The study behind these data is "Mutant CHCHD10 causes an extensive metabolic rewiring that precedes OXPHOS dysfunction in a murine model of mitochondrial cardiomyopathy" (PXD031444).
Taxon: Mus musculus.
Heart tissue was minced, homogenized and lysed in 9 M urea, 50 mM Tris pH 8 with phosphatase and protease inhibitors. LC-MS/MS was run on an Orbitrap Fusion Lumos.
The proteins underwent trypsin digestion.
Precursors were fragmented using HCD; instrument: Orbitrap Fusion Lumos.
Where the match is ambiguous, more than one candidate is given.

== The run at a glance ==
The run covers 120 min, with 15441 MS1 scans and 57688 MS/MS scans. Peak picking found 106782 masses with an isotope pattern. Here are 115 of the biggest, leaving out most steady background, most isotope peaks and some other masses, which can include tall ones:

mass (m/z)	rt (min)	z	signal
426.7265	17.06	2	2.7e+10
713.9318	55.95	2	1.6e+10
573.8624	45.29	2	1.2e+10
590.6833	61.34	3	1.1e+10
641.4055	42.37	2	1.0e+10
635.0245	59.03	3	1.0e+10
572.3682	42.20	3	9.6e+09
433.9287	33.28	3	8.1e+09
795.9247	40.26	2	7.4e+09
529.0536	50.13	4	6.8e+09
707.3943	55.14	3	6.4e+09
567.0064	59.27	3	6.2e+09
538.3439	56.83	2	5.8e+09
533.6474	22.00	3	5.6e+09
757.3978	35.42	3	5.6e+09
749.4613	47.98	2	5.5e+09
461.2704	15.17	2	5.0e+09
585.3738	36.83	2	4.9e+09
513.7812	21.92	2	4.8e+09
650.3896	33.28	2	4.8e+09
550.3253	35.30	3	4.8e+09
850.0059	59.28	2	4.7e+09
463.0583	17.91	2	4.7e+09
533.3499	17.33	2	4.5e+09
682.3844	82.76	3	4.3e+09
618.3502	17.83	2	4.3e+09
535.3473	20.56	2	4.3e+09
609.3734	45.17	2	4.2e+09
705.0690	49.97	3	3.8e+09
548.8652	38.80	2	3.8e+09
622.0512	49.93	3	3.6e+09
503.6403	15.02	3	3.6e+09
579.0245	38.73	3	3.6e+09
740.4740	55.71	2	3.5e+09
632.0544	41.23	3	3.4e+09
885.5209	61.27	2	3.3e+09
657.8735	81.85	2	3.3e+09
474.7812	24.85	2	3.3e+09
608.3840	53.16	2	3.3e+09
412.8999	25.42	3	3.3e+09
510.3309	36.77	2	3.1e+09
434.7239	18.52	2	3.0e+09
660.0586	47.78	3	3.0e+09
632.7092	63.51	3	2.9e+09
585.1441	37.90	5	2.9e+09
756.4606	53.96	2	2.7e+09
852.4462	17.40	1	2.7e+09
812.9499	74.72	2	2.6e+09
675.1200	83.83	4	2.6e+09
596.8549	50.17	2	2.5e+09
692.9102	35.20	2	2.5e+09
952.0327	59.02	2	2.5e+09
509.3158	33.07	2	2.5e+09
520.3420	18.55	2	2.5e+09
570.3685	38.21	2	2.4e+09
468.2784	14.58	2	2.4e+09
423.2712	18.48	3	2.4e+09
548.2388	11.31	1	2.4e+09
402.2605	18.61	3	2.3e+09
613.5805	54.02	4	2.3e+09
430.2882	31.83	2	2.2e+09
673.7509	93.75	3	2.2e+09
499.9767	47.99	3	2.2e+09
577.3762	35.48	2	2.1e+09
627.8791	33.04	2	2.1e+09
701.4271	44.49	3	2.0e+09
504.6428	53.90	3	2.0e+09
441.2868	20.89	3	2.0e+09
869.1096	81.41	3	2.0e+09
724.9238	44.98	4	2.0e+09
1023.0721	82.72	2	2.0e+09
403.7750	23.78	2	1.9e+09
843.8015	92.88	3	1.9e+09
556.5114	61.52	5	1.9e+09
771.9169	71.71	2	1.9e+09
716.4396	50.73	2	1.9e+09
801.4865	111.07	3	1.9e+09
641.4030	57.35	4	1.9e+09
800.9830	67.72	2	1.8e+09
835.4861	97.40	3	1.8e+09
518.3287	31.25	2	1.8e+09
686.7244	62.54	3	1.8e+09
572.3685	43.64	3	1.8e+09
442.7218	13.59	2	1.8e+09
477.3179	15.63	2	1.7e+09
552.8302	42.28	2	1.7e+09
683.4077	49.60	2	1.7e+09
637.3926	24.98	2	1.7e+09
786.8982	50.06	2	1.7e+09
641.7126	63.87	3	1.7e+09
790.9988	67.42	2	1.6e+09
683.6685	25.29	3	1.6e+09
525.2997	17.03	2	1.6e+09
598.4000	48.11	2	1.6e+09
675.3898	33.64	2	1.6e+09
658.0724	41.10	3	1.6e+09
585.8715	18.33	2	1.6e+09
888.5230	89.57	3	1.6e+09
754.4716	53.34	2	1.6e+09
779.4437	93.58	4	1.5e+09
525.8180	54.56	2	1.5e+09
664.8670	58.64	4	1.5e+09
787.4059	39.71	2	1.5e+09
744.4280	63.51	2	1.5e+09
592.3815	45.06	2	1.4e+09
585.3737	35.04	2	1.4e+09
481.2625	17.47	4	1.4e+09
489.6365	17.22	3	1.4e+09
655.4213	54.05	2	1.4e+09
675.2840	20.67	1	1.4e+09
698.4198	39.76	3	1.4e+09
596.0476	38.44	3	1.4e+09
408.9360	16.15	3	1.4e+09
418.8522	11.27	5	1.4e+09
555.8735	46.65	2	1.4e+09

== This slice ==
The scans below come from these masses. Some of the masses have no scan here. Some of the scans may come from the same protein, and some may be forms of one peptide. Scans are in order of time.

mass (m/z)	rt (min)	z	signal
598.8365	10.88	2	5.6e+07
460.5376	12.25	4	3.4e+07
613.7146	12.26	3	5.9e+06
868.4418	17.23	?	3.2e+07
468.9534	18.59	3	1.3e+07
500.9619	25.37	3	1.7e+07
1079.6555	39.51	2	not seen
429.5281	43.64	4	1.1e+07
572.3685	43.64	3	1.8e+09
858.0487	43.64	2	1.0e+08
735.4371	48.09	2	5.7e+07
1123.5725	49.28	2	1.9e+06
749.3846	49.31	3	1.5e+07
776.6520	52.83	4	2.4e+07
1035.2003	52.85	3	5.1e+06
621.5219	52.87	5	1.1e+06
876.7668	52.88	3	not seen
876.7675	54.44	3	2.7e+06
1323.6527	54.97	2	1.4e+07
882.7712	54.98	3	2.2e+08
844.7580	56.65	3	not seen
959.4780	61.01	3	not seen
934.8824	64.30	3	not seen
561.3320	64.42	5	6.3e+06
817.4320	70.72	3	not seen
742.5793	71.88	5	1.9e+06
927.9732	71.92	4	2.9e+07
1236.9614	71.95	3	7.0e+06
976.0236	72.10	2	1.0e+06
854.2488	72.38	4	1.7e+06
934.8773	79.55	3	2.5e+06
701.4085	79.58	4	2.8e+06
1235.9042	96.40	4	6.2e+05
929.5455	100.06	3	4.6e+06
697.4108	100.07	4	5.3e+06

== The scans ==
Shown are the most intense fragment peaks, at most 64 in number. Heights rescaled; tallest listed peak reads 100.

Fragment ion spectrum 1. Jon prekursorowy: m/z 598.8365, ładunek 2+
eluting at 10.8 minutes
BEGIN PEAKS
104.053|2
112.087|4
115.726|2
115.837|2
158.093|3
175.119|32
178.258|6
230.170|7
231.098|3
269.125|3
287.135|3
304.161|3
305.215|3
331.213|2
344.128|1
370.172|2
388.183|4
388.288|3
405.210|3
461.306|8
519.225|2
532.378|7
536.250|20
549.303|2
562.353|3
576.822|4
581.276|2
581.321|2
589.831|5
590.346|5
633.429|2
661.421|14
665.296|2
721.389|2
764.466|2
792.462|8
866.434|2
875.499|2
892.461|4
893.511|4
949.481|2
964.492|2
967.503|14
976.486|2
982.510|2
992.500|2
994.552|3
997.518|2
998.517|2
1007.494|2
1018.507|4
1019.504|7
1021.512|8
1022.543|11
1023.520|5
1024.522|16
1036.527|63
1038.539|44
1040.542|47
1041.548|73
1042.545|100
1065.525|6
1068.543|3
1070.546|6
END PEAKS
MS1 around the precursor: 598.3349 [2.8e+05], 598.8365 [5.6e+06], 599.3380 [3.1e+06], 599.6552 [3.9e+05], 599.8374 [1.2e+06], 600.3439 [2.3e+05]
Peptide matches:
- VK[TMTpro]EMTER - confident
Ions assigned:
175.119: y1+
304.161: y2+
405.210: y3+
536.250: y4+
665.296: y5+
549.303: y6++
532.378: b2+
661.421: b3+
792.462: b4+
893.511: b5+
1022.543: b6+
158.093: y1-NH3+
287.135: y2-NH3+
388.183: y3-NH3+
519.225: y4-NH3+
875.499: b5-H2O+
633.429: a3+
764.466: a4+
994.552: a6+
589.831: prec-H2O++
104.053: imm. M
112.087: imm. R-NH3
305.215: intact tag

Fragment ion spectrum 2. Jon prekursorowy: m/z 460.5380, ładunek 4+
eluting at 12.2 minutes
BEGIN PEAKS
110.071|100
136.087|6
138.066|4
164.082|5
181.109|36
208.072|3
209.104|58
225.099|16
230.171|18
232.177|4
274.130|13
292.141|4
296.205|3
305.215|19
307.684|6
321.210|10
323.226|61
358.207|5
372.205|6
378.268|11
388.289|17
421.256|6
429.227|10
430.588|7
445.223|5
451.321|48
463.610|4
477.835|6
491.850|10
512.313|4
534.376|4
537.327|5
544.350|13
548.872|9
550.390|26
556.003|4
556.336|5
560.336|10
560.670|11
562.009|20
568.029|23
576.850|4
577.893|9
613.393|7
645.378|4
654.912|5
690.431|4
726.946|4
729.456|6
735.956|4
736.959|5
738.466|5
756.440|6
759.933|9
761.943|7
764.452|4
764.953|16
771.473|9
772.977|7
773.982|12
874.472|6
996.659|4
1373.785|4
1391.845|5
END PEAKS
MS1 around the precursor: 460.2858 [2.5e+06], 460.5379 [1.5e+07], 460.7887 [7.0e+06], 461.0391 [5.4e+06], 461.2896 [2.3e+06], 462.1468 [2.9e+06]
Peptide matches:
- [TMTpro]-HATENK[TMTpro]VK[TMTpro] - confident
Ions assigned:
451.321: y1+
550.390: y2+
491.850: y3++
548.872: y4++
613.393: y5++
307.684: b3++
372.205: b4++
429.227: b5++
645.378: b6++
430.588: b6+++
463.610: b7+++
654.912: y6-H2O++
690.431: y7-H2O++
110.071: imm. H
305.215: intact tag

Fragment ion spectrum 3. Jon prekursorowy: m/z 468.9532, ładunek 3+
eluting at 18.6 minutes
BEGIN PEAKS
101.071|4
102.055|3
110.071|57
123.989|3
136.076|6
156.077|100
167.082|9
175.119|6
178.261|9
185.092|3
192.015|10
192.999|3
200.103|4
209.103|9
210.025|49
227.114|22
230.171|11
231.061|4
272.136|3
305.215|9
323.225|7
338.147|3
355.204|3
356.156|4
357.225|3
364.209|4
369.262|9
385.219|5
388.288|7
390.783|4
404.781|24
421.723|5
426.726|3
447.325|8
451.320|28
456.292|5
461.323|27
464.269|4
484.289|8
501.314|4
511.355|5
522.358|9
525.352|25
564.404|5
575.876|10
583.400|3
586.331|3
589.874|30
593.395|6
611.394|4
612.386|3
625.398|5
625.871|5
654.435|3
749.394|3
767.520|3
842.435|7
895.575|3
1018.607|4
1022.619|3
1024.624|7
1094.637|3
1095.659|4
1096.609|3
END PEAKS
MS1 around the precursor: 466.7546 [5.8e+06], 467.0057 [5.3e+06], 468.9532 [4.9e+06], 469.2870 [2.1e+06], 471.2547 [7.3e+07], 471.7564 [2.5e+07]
Peptide matches:
- [TMTpro]-K[TMTpro]ALQEAH - confident
Ions assigned:
156.077: y1+
227.114: y2+
356.156: y3+
369.262: b1++
404.781: b2++
461.323: b3++
525.352: b4++
589.874: b5++
625.398: b6++
209.103: y2-H2O+
338.147: y3-H2O+
101.071: imm. Q
102.055: imm. E
110.071: imm. H
305.215: intact tag

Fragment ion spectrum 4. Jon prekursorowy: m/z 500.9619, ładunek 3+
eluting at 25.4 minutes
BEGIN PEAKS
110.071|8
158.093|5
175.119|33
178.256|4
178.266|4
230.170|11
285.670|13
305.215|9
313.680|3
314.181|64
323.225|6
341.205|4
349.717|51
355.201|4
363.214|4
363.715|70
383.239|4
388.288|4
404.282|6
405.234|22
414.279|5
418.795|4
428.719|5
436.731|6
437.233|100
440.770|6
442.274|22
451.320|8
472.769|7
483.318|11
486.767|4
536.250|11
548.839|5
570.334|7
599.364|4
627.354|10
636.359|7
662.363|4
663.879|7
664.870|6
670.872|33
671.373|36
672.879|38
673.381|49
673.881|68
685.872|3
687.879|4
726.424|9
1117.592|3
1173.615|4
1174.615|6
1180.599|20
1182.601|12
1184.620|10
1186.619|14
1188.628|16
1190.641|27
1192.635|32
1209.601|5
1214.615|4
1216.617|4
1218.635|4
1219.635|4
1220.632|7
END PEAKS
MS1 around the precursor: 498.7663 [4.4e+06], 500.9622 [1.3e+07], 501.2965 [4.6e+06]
Peptide matches:
- [TMTpro]-VK[TMTpro]EMTER - fairly confident
Ions assigned:
175.119: y1+
536.250: y4+
404.282: b1+
418.795: b2++
483.318: b3++
548.839: b4++
599.364: b5++
663.879: b6++
158.093: y1-NH3+
305.215: intact tag

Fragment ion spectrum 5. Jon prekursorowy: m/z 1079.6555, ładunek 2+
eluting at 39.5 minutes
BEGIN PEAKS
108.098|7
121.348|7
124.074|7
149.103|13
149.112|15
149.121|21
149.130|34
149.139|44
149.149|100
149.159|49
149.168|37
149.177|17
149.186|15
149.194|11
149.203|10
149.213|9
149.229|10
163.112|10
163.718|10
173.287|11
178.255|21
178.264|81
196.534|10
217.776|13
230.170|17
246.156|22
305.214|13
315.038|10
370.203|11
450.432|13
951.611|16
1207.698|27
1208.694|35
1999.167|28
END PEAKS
Peptide matches:
- [TMTpro]-VK[TMTpro]DALEK[TMTpro]SEAR - tentative
Ions assigned:
246.156: y2+
1207.698: y8+
951.611: b3+
305.214: intact tag
1208.694: y8+ isotope

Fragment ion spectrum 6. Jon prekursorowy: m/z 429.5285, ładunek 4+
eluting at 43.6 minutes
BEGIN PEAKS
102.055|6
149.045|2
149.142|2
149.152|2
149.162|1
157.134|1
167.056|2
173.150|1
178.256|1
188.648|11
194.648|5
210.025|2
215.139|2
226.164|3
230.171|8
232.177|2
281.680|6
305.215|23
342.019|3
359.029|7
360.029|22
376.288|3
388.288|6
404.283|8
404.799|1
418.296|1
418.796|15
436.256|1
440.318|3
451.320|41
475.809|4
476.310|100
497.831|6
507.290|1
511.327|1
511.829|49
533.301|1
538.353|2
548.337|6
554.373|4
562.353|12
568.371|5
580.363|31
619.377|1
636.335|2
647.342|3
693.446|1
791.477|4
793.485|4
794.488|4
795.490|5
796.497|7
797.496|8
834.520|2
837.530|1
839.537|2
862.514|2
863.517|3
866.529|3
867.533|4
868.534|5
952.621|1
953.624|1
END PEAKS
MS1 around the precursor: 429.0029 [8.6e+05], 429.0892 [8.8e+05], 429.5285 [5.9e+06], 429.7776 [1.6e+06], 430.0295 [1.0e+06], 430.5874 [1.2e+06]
Peptide matches:
- [TMTpro]-VK[TMTpro]DALEK[TMTpro] - confident
Ions assigned:
451.320: y1+
226.164: y1++
580.363: y2+
693.446: y3+
404.283: b1+
418.796: b2++
476.310: b3++
511.829: b4++
568.371: b5++
562.353: y2-H2O+
281.680: y2-H2O++
376.288: a1+
548.337: int(K[TMTpro]D)
619.377: int(K[TMTpro]DA)
102.055: imm. E
305.215: intact tag

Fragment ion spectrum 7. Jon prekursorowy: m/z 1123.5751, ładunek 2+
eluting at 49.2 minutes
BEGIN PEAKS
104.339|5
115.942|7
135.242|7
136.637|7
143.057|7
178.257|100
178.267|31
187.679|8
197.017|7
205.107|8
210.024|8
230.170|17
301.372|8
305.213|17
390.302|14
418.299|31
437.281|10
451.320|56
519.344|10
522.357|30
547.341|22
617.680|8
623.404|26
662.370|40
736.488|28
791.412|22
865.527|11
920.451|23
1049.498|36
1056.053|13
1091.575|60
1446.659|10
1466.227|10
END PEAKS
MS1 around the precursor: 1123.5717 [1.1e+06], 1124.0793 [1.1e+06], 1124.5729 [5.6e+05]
Peptide matches:
- [TMTpro]-LEDEEEM[Oxidation]NAELTAK[TMTpro] - confident
Ions assigned:
451.320: y1+
522.357: y2+
623.404: y3+
736.488: y4+
865.527: y5+
418.299: b1+
547.341: b2+
662.370: b3+
791.412: b4+
920.451: b5+
1049.498: b6+
1446.659: b10-CH4SO+
390.302: a1+
519.344: a2+
1091.575: prec-CH4SO++
305.213: intact tag

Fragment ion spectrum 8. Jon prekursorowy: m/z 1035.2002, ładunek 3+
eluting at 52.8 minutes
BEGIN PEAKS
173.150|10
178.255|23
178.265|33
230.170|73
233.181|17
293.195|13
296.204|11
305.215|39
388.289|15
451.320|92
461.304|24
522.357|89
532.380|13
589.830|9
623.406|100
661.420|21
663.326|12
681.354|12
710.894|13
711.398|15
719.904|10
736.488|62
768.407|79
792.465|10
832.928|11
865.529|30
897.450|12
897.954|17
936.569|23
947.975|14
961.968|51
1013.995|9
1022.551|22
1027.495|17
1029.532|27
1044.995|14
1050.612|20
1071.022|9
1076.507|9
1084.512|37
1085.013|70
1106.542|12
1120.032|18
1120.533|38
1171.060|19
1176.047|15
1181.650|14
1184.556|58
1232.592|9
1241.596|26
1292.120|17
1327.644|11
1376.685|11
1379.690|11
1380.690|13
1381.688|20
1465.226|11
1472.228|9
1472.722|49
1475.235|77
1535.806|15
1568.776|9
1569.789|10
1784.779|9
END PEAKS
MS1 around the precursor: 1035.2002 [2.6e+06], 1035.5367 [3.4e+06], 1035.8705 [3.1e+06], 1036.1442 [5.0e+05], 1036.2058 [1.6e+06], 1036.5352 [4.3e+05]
Against scan 1, this peptide measures about 1906.92 Da heavier. The peaks in common include that scan's b2+, b3+, b4+ and b6+.
Peptide matches:
- VK[TMTpro]EMTERLEDEEEMNAELTAK[TMTpro] - confident
Ions assigned:
451.320: y1+
522.357: y2+
623.406: y3+
736.488: y4+
865.529: y5+
936.569: y6+
1050.612: y7+
1181.650: y8+
1568.776: y11+
532.380: b2+
661.420: b3+
792.465: b4+
1022.551: b6+
589.830: b7++
710.894: b9++
1535.806: b10+
768.407: b10++
832.928: b11++
897.450: b12++
961.968: b13++
1027.495: b14++
1084.512: b15++
1120.032: b16++
1184.556: b17++
1176.047: b17-NH3++
1232.592: b18-NH3++
1029.532: prec-NH3+++
305.215: intact tag
711.398: b9++ isotope
897.954: b12++ isotope
1085.013: b15++ isotope
1120.533: b16++ isotope
1569.789: y11+ isotope

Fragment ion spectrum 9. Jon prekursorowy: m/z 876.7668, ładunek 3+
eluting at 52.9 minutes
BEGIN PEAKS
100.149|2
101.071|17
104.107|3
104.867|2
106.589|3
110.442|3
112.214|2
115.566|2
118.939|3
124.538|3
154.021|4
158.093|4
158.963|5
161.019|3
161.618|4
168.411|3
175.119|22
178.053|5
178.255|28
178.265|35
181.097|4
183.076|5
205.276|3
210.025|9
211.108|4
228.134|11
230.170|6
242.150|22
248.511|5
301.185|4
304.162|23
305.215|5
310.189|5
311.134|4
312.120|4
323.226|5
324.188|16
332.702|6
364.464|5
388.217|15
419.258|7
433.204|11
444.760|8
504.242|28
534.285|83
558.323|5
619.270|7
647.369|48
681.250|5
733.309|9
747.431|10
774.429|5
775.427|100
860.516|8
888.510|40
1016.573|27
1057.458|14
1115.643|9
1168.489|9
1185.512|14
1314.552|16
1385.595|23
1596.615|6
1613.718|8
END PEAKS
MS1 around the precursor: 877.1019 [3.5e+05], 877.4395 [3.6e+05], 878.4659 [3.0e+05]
Peptide matches:
- [TMTpro]-NDLQLQVQAEQD[Dehydrated]NLNDAEER - fairly confident
Ions assigned:
175.119: y1+
304.162: y2+
433.204: y3+
504.242: y4+
619.270: y5+
733.309: y6+
1057.458: y9+
1185.512: y10+
1314.552: y11+
1385.595: y12+
419.258: b1+
534.285: b2+
647.369: b3+
775.427: b4+
888.510: b5+
1016.573: b6+
1115.643: b7+
158.093: y1-NH3+
1168.489: y10-NH3+
747.431: a4+
860.516: a5+
228.134: int(QV)
242.150: int(LQ)
101.071: imm. Q
305.215: intact tag

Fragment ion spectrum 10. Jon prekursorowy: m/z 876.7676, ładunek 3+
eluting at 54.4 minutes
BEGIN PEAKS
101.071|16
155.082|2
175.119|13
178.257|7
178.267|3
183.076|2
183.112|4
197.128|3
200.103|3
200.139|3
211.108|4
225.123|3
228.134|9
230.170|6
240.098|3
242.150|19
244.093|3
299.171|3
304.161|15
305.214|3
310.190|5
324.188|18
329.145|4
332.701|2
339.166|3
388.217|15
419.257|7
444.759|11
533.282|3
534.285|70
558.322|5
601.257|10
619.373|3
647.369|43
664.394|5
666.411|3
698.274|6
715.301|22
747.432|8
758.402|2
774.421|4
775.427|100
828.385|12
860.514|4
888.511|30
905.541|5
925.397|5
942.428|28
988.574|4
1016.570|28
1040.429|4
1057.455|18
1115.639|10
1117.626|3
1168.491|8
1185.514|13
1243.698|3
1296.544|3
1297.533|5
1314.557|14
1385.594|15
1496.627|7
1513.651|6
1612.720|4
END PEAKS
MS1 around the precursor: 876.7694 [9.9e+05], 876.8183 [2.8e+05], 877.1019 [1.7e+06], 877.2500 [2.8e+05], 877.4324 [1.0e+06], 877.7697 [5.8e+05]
The same precursor as scan 9. A modification may sit on another residue here, which would move the fragments between the two sites. The peaks in common include that scan's b6+, b7+, y1+, y2+, y9+, y10+, y11+ and y12+.
Peptide matches:
- [TMTpro]-NDLQLQVQAEQDNLND[Dehydrated]AEER - tentative
- [TMTpro]-NDLQLQVQAEQDNLNDAE[Dehydrated]ER - doubtful
Too few site-determining ions to place the modification firmly.
Ions assigned (top candidate):
175.119: y1+
304.161: y2+
601.257: y5+
715.301: y6+
828.385: y7+
942.428: y8+
1057.455: y9+
1185.514: y10+
1314.557: y11+
1385.594: y12+
1513.651: y13+
1612.720: y14+
419.257: b1+
534.285: b2+
647.369: b3+
775.427: b4+
888.511: b5+
1016.570: b6+
1115.639: b7+
1243.698: b8+
698.274: y6-NH3+
925.397: y8-NH3+
1040.429: y9-NH3+
1168.491: y10-NH3+
1296.544: y11-H2O+
1297.533: y11-NH3+
1496.627: y13-NH3+
758.402: b4-NH3+
619.373: a3+
747.432: a4+
860.514: a5+
988.574: a6+
200.103: int(QA)
200.139: int(QV-CO)
228.134: int(QV)
242.150: int(LQ)
244.093: int(QD)
299.171: int(VQA)
329.145: int(QAE)
101.071: imm. Q
305.214: intact tag

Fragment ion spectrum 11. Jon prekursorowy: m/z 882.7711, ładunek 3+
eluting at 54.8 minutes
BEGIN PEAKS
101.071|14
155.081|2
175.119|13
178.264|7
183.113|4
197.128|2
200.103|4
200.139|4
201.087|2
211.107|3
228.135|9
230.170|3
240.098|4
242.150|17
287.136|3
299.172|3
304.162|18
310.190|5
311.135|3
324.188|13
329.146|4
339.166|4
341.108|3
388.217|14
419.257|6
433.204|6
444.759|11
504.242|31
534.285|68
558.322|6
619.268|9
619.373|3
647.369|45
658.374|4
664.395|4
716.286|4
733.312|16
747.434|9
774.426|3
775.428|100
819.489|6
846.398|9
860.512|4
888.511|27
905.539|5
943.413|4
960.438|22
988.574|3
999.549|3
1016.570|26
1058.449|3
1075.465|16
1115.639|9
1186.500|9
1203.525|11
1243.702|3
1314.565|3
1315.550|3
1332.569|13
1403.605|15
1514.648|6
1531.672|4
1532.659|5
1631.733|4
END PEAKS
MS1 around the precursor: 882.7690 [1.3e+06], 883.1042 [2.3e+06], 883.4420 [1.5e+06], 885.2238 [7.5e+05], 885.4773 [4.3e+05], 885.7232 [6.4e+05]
Against scan 9, the neutral mass is about 18.01 Da heavier. Shared peaks include scan 9's b6+, b7+, y1+, y2+, y3+, y4+, y5+ and y6+. Shifted by that mass: that scan's y9+ to 1075.465, y10+ to 1203.525, y11+ to 1332.569, y12+ to 1403.605.
Peptide matches:
- [TMTpro]-NDLQLQVQAEQDNLNDAEER - confident
Ions assigned:
175.119: y1+
304.162: y2+
433.204: y3+
504.242: y4+
619.268: y5+
733.312: y6+
846.398: y7+
960.438: y8+
1075.465: y9+
1203.525: y10+
1332.569: y11+
1403.605: y12+
1531.672: y13+
419.257: b1+
534.285: b2+
647.369: b3+
775.428: b4+
888.511: b5+
1016.570: b6+
1115.639: b7+
1243.702: b8+
287.136: y2-NH3+
716.286: y6-NH3+
943.413: y8-NH3+
1058.449: y9-NH3+
1186.500: y10-NH3+
1314.565: y11-H2O+
1315.550: y11-NH3+
1514.648: y13-NH3+
999.549: b6-NH3+
619.373: a3+
747.434: a4+
860.512: a5+
988.574: a6+
200.103: int(QA)
200.139: int(QV-CO)
201.087: int(AE)
228.135: int(QV)
242.150: int(LQ)
299.172: int(VQA)
311.135: int(QAE-H2O)
329.146: int(QAE)
101.071: imm. Q

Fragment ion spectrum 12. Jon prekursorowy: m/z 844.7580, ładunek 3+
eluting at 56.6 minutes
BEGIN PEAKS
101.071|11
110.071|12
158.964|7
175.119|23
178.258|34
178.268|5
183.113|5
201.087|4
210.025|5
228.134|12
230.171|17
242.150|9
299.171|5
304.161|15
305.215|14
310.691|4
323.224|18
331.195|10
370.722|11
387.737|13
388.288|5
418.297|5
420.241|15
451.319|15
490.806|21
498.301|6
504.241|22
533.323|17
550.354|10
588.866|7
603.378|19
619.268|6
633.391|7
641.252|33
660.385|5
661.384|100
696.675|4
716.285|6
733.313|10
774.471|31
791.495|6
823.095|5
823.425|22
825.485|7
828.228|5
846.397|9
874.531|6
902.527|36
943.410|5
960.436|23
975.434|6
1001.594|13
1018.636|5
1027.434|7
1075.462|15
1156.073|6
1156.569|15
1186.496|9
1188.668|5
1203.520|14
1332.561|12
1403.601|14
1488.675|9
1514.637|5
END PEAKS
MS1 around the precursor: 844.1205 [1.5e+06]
Against scan 11, the neutral mass is about 114.04 Da lighter. Recurring here: scan 11's y5+, y6+, y7+, y8+, y9+, y10+, y11+ and y12+. Shifted by that mass: that scan's b2+ to 420.241 (b1+ here), b3+ to 533.323 (b2+ here), b4+ to 661.384 (b3+ here), b5+ to 774.471 (b4+ here), b6+ to 902.527 (b5+ here).
Peptide matches:
- [TMTpro]-DLQLQVQAEQDNLNDAEER - confident
Ions assigned:
175.119: y1+
304.161: y2+
504.241: y4+
619.268: y5+
733.313: y6+
846.397: y7+
960.436: y8+
1075.462: y9+
1203.520: y10+
1332.561: y11+
1403.601: y12+
420.241: b1+
533.323: b2+
661.384: b3+
774.471: b4+
902.527: b5+
1001.594: b6+
716.285: y6-NH3+
943.410: y8-NH3+
1186.496: y10-NH3+
1514.637: y13-NH3+
633.391: a3+
874.531: a5+
201.087: int(AE)
228.134: int(QV)
242.150: int(LQ)
299.171: int(VQA)
101.071: imm. Q
305.215: intact tag

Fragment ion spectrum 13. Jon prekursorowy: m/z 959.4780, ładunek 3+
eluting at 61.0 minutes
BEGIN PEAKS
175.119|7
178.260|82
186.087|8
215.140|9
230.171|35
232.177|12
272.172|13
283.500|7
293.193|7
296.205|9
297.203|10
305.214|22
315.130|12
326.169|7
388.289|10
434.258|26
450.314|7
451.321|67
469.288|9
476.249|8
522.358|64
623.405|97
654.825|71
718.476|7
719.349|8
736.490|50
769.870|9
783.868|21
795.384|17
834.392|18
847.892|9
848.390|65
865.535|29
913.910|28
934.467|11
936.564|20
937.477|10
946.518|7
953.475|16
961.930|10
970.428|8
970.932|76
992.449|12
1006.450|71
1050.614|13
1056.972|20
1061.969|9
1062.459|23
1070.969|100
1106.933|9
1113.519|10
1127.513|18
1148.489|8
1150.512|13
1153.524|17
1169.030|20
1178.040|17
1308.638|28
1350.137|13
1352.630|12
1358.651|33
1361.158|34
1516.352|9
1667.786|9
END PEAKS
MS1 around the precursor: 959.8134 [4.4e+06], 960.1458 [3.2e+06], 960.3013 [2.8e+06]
Against scan 8, the neutral mass is about 227.17 Da lighter. The peaks in common include scan 8's y1+, y2+, y3+, y4+, y5+, y6+ and y7+. Shifted by that mass, divided by the ion's charge: scan 8's b3+ to 434.258 (b1+ here), b6+ to 795.384 (b4+ here), b7++ to 476.249 (b5++ here), b10+ to 1308.638 (b8+ here), b10++ to 654.825 (b8++ here).
Peptide matches:
- [TMTpro]-EMTERLEDEEEMNAELTAK[TMTpro] - confident
Ions assigned:
451.321: y1+
522.358: y2+
623.405: y3+
736.490: y4+
865.535: y5+
936.564: y6+
1050.614: y7+
434.258: b1+
795.384: b4+
476.249: b5++
1308.638: b8+
654.825: b8++
719.349: b9++
783.868: b10++
848.390: b11++
913.910: b12++
970.932: b13++
1006.450: b14++
1070.969: b15++
1127.513: b16++
1178.040: b17++
718.476: y4-H2O+
934.467: b5-NH3+
961.930: b13-H2O++
1061.969: b15-H2O++
1062.459: b15-NH3++
1169.030: b17-H2O++
953.475: prec-H2O+++
186.087: int(NA)
215.140: int(LT)
315.130: int(NAE)
305.214: intact tag

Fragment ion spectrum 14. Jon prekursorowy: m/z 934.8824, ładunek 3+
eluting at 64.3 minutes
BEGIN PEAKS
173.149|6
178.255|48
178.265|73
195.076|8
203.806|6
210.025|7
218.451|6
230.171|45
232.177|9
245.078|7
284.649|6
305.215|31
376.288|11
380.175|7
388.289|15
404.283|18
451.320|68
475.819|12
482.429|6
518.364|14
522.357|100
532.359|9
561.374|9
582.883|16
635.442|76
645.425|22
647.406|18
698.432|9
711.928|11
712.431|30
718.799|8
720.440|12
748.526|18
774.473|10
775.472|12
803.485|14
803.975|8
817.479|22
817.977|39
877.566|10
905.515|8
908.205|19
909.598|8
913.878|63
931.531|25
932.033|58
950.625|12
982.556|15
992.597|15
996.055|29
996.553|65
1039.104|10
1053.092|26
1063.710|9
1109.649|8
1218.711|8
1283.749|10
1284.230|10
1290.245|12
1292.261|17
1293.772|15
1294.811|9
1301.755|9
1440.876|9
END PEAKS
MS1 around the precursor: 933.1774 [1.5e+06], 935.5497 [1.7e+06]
Peptide matches:
- [TMTpro]-VK[TMTpro]NLTEEM[Oxidation]AGLDEIIAK[TMTpro] - fairly confident
Ions assigned:
451.320: y1+
522.357: y2+
635.442: y3+
748.526: y4+
877.566: y5+
992.597: y6+
404.283: b1+
950.625: b3+
475.819: b3++
1063.710: b4+
532.359: b4++
582.883: b5++
647.406: b6++
711.928: b7++
376.288: a1+
305.215: intact tag

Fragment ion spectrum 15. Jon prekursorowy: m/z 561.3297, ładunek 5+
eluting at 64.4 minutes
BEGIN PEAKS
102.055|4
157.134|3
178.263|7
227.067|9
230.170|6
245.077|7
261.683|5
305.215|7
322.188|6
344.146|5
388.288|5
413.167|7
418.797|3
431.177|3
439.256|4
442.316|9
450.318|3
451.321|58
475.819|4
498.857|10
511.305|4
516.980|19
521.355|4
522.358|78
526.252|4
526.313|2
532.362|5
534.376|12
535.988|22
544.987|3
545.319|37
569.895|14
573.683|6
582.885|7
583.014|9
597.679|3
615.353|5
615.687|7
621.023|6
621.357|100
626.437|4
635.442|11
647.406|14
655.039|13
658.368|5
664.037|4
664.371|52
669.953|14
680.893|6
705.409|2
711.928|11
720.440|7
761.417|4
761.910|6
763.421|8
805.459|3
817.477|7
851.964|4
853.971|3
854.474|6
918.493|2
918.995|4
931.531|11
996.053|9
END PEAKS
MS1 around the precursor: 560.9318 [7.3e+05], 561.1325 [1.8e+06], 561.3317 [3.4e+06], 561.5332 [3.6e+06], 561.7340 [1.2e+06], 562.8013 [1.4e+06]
Same neutral mass as scan 14, in a different charge state and at about the same time. Recurring here: that scan's b3++, b4++, b5++, b6++, b7++, y1+, y2+ and y3+.
Peptide matches:
- [TMTpro]-VK[TMTpro]NLTEEM[Oxidation]AGLDEIIAK[TMTpro] - confident
Ions assigned:
451.321: y1+
522.358: y2+
261.683: y2++
635.442: y3+
418.797: b2++
475.819: b3++
532.362: b4++
582.885: b5++
647.406: b6++
711.928: b7++
918.493: y14-NH3++
102.055: imm. E
305.215: intact tag
918.995: y14-NH3++ isotope

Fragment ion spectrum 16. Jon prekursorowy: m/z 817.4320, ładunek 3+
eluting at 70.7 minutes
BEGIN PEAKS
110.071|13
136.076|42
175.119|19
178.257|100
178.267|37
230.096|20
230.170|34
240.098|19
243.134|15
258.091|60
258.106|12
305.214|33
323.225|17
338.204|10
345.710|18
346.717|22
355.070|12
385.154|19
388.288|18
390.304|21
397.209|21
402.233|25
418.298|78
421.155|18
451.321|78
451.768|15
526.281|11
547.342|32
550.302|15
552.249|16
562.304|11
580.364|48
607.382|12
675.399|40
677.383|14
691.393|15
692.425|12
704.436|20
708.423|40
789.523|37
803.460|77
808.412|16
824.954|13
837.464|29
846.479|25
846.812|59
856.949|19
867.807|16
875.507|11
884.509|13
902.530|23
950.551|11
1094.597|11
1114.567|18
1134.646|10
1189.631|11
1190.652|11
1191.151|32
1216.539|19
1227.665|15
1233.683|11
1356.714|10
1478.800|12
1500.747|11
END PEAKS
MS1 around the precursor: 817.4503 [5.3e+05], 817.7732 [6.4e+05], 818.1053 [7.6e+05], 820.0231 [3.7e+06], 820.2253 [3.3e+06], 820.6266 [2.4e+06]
Peptide matches:
- [TMTpro]-LEQQVD[Dehydrated]DLEGSLEQEK[TMTpro] - tentative
- [TMTpro]-LEQQVDD[Dehydrated]LEGSLEQEK[TMTpro] - tentative
Too few site-determining ions to place the modification firmly.
Ions assigned (top candidate):
451.321: y1+
580.364: y2+
708.423: y3+
837.464: y4+
950.551: y5+
1094.597: y7+
418.298: b1+
547.342: b2+
675.399: b3+
803.460: b4+
902.530: b5+
1114.567: b7+
1227.665: b8+
1356.714: b9+
1500.747: b11+
691.393: y3-NH3+
345.710: y3-H2O++
884.509: b5-H2O+
390.304: a1+
305.214: intact tag

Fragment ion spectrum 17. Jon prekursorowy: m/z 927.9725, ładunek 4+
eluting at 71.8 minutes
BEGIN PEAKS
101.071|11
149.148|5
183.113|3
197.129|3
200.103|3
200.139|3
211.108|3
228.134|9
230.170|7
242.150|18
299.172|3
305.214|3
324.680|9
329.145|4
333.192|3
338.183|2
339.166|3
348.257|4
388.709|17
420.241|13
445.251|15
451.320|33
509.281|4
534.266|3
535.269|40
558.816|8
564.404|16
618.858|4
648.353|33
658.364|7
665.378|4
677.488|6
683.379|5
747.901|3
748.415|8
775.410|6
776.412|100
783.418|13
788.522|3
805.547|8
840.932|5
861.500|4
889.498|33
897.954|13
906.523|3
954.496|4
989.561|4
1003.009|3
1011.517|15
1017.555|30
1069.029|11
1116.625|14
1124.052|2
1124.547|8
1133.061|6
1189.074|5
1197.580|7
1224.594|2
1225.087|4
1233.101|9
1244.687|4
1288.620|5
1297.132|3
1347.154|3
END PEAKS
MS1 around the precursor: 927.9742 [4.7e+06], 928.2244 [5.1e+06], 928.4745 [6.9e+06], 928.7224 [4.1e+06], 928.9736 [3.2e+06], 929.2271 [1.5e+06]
Peptide matches:
- [TMTpro]-N[Deamidated]DLQLQVQAEQDNLNDAEERC[Carbamidomethyl]DQLIK[TMTpro] - confident
Ions assigned:
451.320: y1+
564.404: y2+
677.488: y3+
805.547: y4+
618.858: y7++
683.379: y8++
747.901: y9++
783.418: y10++
840.932: y11++
897.954: y12++
954.496: y13++
1011.517: y14++
1069.029: y15++
1133.061: y16++
1197.580: y17++
1233.101: y18++
1297.132: y19++
420.241: b1+
535.269: b2+
648.353: b3+
776.412: b4+
889.498: b5+
1017.555: b6+
1116.625: b7+
1244.687: b8+
788.522: y4-NH3+
1003.009: y14-NH3++
1124.052: y16-H2O++
1124.547: y16-NH3++
1189.074: y17-NH3++
1224.594: y18-NH3++
1288.620: y19-NH3++
748.415: a4+
861.500: a5+
989.561: a6+
200.103: int(QA)
200.139: int(QV-CO)
228.134: int(QV)
242.150: int(LQ)
299.172: int(VQA)
329.145: int(QAE)
101.071: imm. Q
305.214: intact tag
1225.087: y18-NH3++ isotope

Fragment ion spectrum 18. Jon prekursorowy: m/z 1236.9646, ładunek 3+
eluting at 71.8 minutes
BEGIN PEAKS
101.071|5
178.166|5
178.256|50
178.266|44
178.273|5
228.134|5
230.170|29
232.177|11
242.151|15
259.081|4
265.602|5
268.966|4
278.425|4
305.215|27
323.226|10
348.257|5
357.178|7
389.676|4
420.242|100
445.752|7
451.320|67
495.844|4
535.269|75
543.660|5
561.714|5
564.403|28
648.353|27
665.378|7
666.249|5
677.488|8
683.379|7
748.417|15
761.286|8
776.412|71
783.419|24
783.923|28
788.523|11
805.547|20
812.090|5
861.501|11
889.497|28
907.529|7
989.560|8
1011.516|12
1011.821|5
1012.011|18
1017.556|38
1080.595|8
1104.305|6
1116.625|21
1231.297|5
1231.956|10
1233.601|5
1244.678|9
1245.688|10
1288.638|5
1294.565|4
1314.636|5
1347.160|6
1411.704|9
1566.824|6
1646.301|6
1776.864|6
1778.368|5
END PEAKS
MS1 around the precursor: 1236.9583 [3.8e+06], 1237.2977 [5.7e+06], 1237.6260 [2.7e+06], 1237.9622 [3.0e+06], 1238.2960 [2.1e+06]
Same neutral mass as scan 17, at another charge and at about the same time. Shared peaks include that scan's b8+, y1+, y2+, y3+, y4+, y8++, y10++ and y14++.
Peptide matches:
- [TMTpro]-N[Deamidated]DLQLQVQAEQDNLNDAEERC[Carbamidomethyl]DQLIK[TMTpro] - confident
Ions assigned:
451.320: y1+
564.403: y2+
677.488: y3+
805.547: y4+
1080.595: y6+
683.379: y8++
783.419: y10++
1011.516: y14++
420.242: b1+
535.269: b2+
648.353: b3+
776.412: b4+
889.497: b5+
1017.556: b6+
1116.625: b7+
1244.678: b8+
788.523: y4-NH3+
748.417: a4+
861.501: a5+
989.560: a6+
228.134: int(QV)
242.151: int(LQ)
357.178: int(DLQ)
101.071: imm. Q
305.215: intact tag
783.923: y10++ isotope
1012.011: y14++ isotope
1245.688: b8+ isotope

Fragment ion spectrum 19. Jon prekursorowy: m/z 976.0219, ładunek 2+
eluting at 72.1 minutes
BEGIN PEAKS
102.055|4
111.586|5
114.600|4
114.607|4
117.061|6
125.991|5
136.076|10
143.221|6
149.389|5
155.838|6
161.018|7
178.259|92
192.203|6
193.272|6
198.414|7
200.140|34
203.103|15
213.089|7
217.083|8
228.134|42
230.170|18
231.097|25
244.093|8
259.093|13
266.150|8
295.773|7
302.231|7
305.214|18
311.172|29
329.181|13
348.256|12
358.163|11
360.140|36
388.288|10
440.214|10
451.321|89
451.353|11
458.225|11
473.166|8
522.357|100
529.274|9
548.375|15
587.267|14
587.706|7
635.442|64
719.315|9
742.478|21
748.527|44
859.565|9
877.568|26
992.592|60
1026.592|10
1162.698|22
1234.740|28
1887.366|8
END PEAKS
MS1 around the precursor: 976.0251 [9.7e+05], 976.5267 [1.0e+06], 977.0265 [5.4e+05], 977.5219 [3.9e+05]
Against scan 15, the neutral mass is about 851.58 Da lighter. Shared peaks include that scan's y1+, y2+ and y3+.
Peptide matches:
- NLTEEMAGLDEIIAK[TMTpro] - confident
Ions assigned:
451.321: y1+
522.357: y2+
635.442: y3+
748.527: y4+
877.568: y5+
992.592: y6+
1162.698: y8+
228.134: b2+
329.181: b3+
458.225: b4+
587.267: b5+
859.565: y5-H2O+
311.172: b3-H2O+
440.214: b4-H2O+
200.140: a2+
203.103: int(TE-CO)
213.089: int(TE-H2O)
231.097: int(TE)
259.093: int(EE)
358.163: int(LDE)
360.140: int(TEE)
102.055: imm. E
305.214: intact tag

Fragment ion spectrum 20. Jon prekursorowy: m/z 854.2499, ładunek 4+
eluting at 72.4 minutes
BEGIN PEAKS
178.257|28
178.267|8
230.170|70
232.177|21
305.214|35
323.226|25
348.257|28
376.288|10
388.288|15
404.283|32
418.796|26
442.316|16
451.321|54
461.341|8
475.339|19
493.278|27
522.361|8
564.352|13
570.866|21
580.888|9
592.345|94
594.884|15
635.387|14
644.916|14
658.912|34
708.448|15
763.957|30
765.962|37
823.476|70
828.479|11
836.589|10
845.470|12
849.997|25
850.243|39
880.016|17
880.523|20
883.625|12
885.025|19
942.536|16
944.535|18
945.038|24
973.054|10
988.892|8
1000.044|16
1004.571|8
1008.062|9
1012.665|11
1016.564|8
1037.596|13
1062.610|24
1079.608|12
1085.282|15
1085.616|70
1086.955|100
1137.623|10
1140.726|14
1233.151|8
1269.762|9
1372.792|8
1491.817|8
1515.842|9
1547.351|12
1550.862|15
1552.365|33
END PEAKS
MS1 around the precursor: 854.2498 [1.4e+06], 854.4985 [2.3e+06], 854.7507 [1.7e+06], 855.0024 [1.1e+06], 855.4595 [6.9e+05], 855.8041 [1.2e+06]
Peptide matches:
- [TMTpro]-VK[TMTpro]LE[Dehydrated]QQVDDLEGSLEQEK[TMTpro]K[TMTpro] - fairly confident
Ions assigned:
451.321: y1+
883.625: y2+
442.316: y2++
1012.665: y3+
1140.726: y4+
570.866: y4++
1269.762: y5+
635.387: y5++
763.957: y8++
828.479: y9++
885.025: y10++
942.536: y11++
1000.044: y12++
1233.151: y16++
404.283: b1+
836.589: b2+
418.796: b2++
475.339: b3++
594.884: b5++
658.912: b6++
708.448: b7++
765.962: b8++
823.476: b9++
880.016: b10++
944.535: b11++
973.054: b12++
1016.564: b13++
1137.623: b15++
376.288: a1+
849.997: prec-NH3++++
305.214: intact tag
850.243: prec-NH3++++ isotope
880.523: b10++ isotope
945.038: b11++ isotope

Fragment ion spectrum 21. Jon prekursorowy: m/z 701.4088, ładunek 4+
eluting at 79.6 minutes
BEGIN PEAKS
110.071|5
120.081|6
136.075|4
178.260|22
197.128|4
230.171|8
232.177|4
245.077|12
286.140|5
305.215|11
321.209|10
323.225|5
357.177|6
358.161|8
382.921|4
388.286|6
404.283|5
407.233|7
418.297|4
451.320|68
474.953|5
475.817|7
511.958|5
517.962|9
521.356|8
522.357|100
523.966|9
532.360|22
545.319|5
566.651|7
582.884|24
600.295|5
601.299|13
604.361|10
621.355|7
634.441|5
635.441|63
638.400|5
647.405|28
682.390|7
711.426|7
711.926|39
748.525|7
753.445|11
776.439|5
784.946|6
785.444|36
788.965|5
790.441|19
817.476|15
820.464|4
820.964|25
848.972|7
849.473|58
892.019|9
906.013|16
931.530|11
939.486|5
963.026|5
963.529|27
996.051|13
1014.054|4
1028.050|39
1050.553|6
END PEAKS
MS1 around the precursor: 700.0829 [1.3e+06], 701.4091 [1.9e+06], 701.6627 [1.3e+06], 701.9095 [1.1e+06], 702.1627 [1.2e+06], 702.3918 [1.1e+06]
Same neutral mass as scan 15, at another charge, but 15 min later. The peaks in common include that scan's b3++, b4++, b5++, b6++, b7++, y1+, y2+ and y3+.
Peptide matches:
- [TMTpro]-VK[TMTpro]NLTEEM[Oxidation]AGLDEIIAK[TMTpro] - confident
Ions assigned:
451.320: y1+
522.357: y2+
635.441: y3+
748.525: y4+
404.283: b1+
475.817: b3++
532.360: b4++
582.884: b5++
647.405: b6++
711.926: b7++
785.444: b8++
820.964: b9++
849.473: b10++
906.013: b11++
963.529: b12++
1028.050: b13++
638.400: b6-H2O++
776.439: b8-H2O++
245.077: int(DE)
286.140: int(GLD)
357.177: int(AGLD)
358.161: int(LDE)
305.215: intact tag
Likely interfering peptide: [TMTpro]-LADWPYIEQC[Carbamidomethyl]AK[TMTpro] [z=3] - b3+ 604.361, y3+ 682.390, b4+ 790.441, y5+ 939.486, b6+ 1050.553

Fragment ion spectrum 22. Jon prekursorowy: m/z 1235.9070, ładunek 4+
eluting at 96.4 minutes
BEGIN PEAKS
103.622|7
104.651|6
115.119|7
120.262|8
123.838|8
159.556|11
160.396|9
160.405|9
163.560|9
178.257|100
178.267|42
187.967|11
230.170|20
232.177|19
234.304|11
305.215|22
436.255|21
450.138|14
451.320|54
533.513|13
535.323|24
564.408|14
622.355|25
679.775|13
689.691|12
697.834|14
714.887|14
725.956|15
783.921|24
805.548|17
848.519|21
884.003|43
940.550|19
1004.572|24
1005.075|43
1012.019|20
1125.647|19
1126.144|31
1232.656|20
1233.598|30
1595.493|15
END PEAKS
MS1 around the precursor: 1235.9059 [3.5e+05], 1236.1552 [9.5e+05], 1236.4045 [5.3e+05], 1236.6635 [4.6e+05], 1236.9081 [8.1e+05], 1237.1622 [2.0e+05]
Relative to scan 18, this peptide measures about 1231.73 Da heavier. Recurring here: scan 18's y1+, y2+ and y4+.
Peptide matches:
- [TMTpro]-MVSLLQEK[TMTpro]NDLQLQVQAEQDNLNDAEERC[Carbamidomethyl]DQLIK[TMTpro] - fairly confident
Ions assigned:
451.320: y1+
564.408: y2+
805.548: y4+
436.255: b1+
535.323: b2+
622.355: b3+
848.519: b5+
884.003: b10++
940.550: b11++
1004.572: b12++
305.215: intact tag
1005.075: b12++ isotope

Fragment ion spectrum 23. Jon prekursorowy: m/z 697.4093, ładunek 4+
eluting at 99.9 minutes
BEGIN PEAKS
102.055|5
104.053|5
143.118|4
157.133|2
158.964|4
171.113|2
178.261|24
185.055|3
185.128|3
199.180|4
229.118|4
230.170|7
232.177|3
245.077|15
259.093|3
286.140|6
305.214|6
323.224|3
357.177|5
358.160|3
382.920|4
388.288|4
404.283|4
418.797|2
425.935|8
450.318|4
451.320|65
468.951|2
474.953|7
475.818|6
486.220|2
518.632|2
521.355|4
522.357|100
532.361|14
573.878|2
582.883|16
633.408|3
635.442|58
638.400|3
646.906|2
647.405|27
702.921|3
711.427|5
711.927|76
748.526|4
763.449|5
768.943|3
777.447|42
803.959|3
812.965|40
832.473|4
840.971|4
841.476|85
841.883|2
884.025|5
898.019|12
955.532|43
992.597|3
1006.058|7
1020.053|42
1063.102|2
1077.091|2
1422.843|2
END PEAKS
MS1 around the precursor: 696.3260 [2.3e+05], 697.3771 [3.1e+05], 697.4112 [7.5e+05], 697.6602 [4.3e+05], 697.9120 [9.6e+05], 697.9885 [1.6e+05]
Against scan 21, the neutral mass is about 16.00 Da lighter. Recurring here: scan 21's b4++, b5++, b6++, b7++, y1+, y2+, y3+ and y4+. Moved by the same mass, divided by the ion's charge: scan 21's b8++ to 777.447, b9++ to 812.965, b10++ to 841.476, b11++ to 898.019, b12++ to 955.532.
Peptide matches:
- [TMTpro]-VK[TMTpro]NLTEEMAGLDEIIAK[TMTpro] - confident
Ions assigned:
451.320: y1+
522.357: y2+
635.442: y3+
748.526: y4+
992.597: y6+
404.283: b1+
418.797: b2++
475.818: b3++
532.361: b4++
582.883: b5++
647.405: b6++
1422.843: b7+
711.927: b7++
777.447: b8++
812.965: b9++
841.476: b10++
898.019: b11++
955.532: b12++
1020.053: b13++
573.878: b5-H2O++
638.400: b6-H2O++
702.921: b7-H2O++
803.959: b9-H2O++
832.473: b10-H2O++
143.118: int(GL-CO)
157.133: int(IA-CO)
171.113: int(GL)
185.128: int(IA)
229.118: int(LD)
245.077: int(DE)
259.093: int(EE)
286.140: int(GLD)
357.177: int(AGLD)
358.160: int(LDE)
102.055: imm. E
104.053: imm. M
305.214: intact tag

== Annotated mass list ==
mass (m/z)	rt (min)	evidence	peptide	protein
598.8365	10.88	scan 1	VK[TMTpro]EMTER	Myh6 (or a close relative)
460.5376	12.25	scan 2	[TMTpro]-HATENK[TMTpro]VK[TMTpro]	Myh6 (or a close relative)
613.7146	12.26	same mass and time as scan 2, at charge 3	[TMTpro]-HATENK[TMTpro]VK[TMTpro]	Myh6 (or a close relative)
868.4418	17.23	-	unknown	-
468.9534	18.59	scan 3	[TMTpro]-K[TMTpro]ALQEAH	Myh6 (or a close relative)
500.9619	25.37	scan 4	[TMTpro]-VK[TMTpro]EMTER	Myh6 (or a close relative)
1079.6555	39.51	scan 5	[TMTpro]-VK[TMTpro]DALEK[TMTpro]SEAR (uncertain)	Myh6 (or a close relative), if the peptide is right
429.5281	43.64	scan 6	[TMTpro]-VK[TMTpro]DALEK[TMTpro]	Myh6 (or a close relative)
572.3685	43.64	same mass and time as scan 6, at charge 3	[TMTpro]-VK[TMTpro]DALEK[TMTpro]	Myh6 (or a close relative)
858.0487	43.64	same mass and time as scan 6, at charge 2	[TMTpro]-VK[TMTpro]DALEK[TMTpro]	Myh6 (or a close relative)
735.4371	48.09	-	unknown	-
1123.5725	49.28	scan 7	[TMTpro]-LEDEEEM[Oxidation]NAELTAK[TMTpro]	Myh6 (or a close relative)
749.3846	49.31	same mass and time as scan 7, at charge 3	[TMTpro]-LEDEEEM[Oxidation]NAELTAK[TMTpro]	Myh6 (or a close relative)
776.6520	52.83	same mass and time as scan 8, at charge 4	VK[TMTpro]EMTERLEDEEEMNAELTAK[TMTpro]	Myh6 (or a close relative)
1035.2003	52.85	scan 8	VK[TMTpro]EMTERLEDEEEMNAELTAK[TMTpro]	Myh6 (or a close relative)
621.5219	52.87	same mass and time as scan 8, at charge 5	VK[TMTpro]EMTERLEDEEEMNAELTAK[TMTpro]	Myh6 (or a close relative)
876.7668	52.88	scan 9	[TMTpro]-NDLQLQVQAEQD[Dehydrated]NLNDAEER	Myh6
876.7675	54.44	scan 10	[TMTpro]-NDLQLQVQAEQDNLND[Dehydrated]AEER (site uncertain)	Myh6
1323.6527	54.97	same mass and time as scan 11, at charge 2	[TMTpro]-NDLQLQVQAEQDNLNDAEER	Myh6
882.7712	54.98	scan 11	[TMTpro]-NDLQLQVQAEQDNLNDAEER	Myh6
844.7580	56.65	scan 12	[TMTpro]-DLQLQVQAEQDNLNDAEER	Myh6
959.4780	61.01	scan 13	[TMTpro]-EMTERLEDEEEMNAELTAK[TMTpro]	Myh6 (or a close relative)
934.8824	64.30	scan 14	[TMTpro]-VK[TMTpro]NLTEEM[Oxidation]AGLDEIIAK[TMTpro]	Myh6
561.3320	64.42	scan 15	[TMTpro]-VK[TMTpro]NLTEEM[Oxidation]AGLDEIIAK[TMTpro]	Myh6
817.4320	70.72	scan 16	[TMTpro]-LEQQVD[Dehydrated]DLEGSLEQEK[TMTpro] (site uncertain)	Myh6 (or a close relative)
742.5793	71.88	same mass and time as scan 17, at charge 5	[TMTpro]-N[Deamidated]DLQLQVQAEQDNLNDAEERC[Carbamidomethyl]DQLIK[TMTpro]	Myh6
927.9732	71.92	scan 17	[TMTpro]-N[Deamidated]DLQLQVQAEQDNLNDAEERC[Carbamidomethyl]DQLIK[TMTpro]	Myh6
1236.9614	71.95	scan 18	[TMTpro]-N[Deamidated]DLQLQVQAEQDNLNDAEERC[Carbamidomethyl]DQLIK[TMTpro]	Myh6
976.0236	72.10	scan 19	NLTEEMAGLDEIIAK[TMTpro]	Myh6
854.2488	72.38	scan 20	[TMTpro]-VK[TMTpro]LE[Dehydrated]QQVDDLEGSLEQEK[TMTpro]K[TMTpro]	Myh6 (or a close relative)
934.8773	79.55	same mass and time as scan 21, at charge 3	[TMTpro]-VK[TMTpro]NLTEEM[Oxidation]AGLDEIIAK[TMTpro]	Myh6
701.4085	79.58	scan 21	[TMTpro]-VK[TMTpro]NLTEEM[Oxidation]AGLDEIIAK[TMTpro]	Myh6
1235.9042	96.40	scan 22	[TMTpro]-MVSLLQEK[TMTpro]NDLQLQVQAEQDNLNDAEERC[Carbamidomethyl]DQLIK[TMTpro]	Myh6
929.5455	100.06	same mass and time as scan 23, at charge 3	[TMTpro]-VK[TMTpro]NLTEEMAGLDEIIAK[TMTpro]	Myh6
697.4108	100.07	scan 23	[TMTpro]-VK[TMTpro]NLTEEMAGLDEIIAK[TMTpro]	Myh6

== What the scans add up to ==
- Scans 1, 2, 3, 4, 6, 7, 8, 9, 10, 11, 12, 13, 14, 15, 16, 17, 18, 19, 20, 21, 22 and 23: 15 peptides of Myosin-6 (Myh6, Q02566). These scans cover residues 861-867, 879-912, 921-941, 971-993, 999-1005 and 1027-1045 of its 1938 residues. 9 of the peptides could also come from a close relative. Scan 5 may belong here too.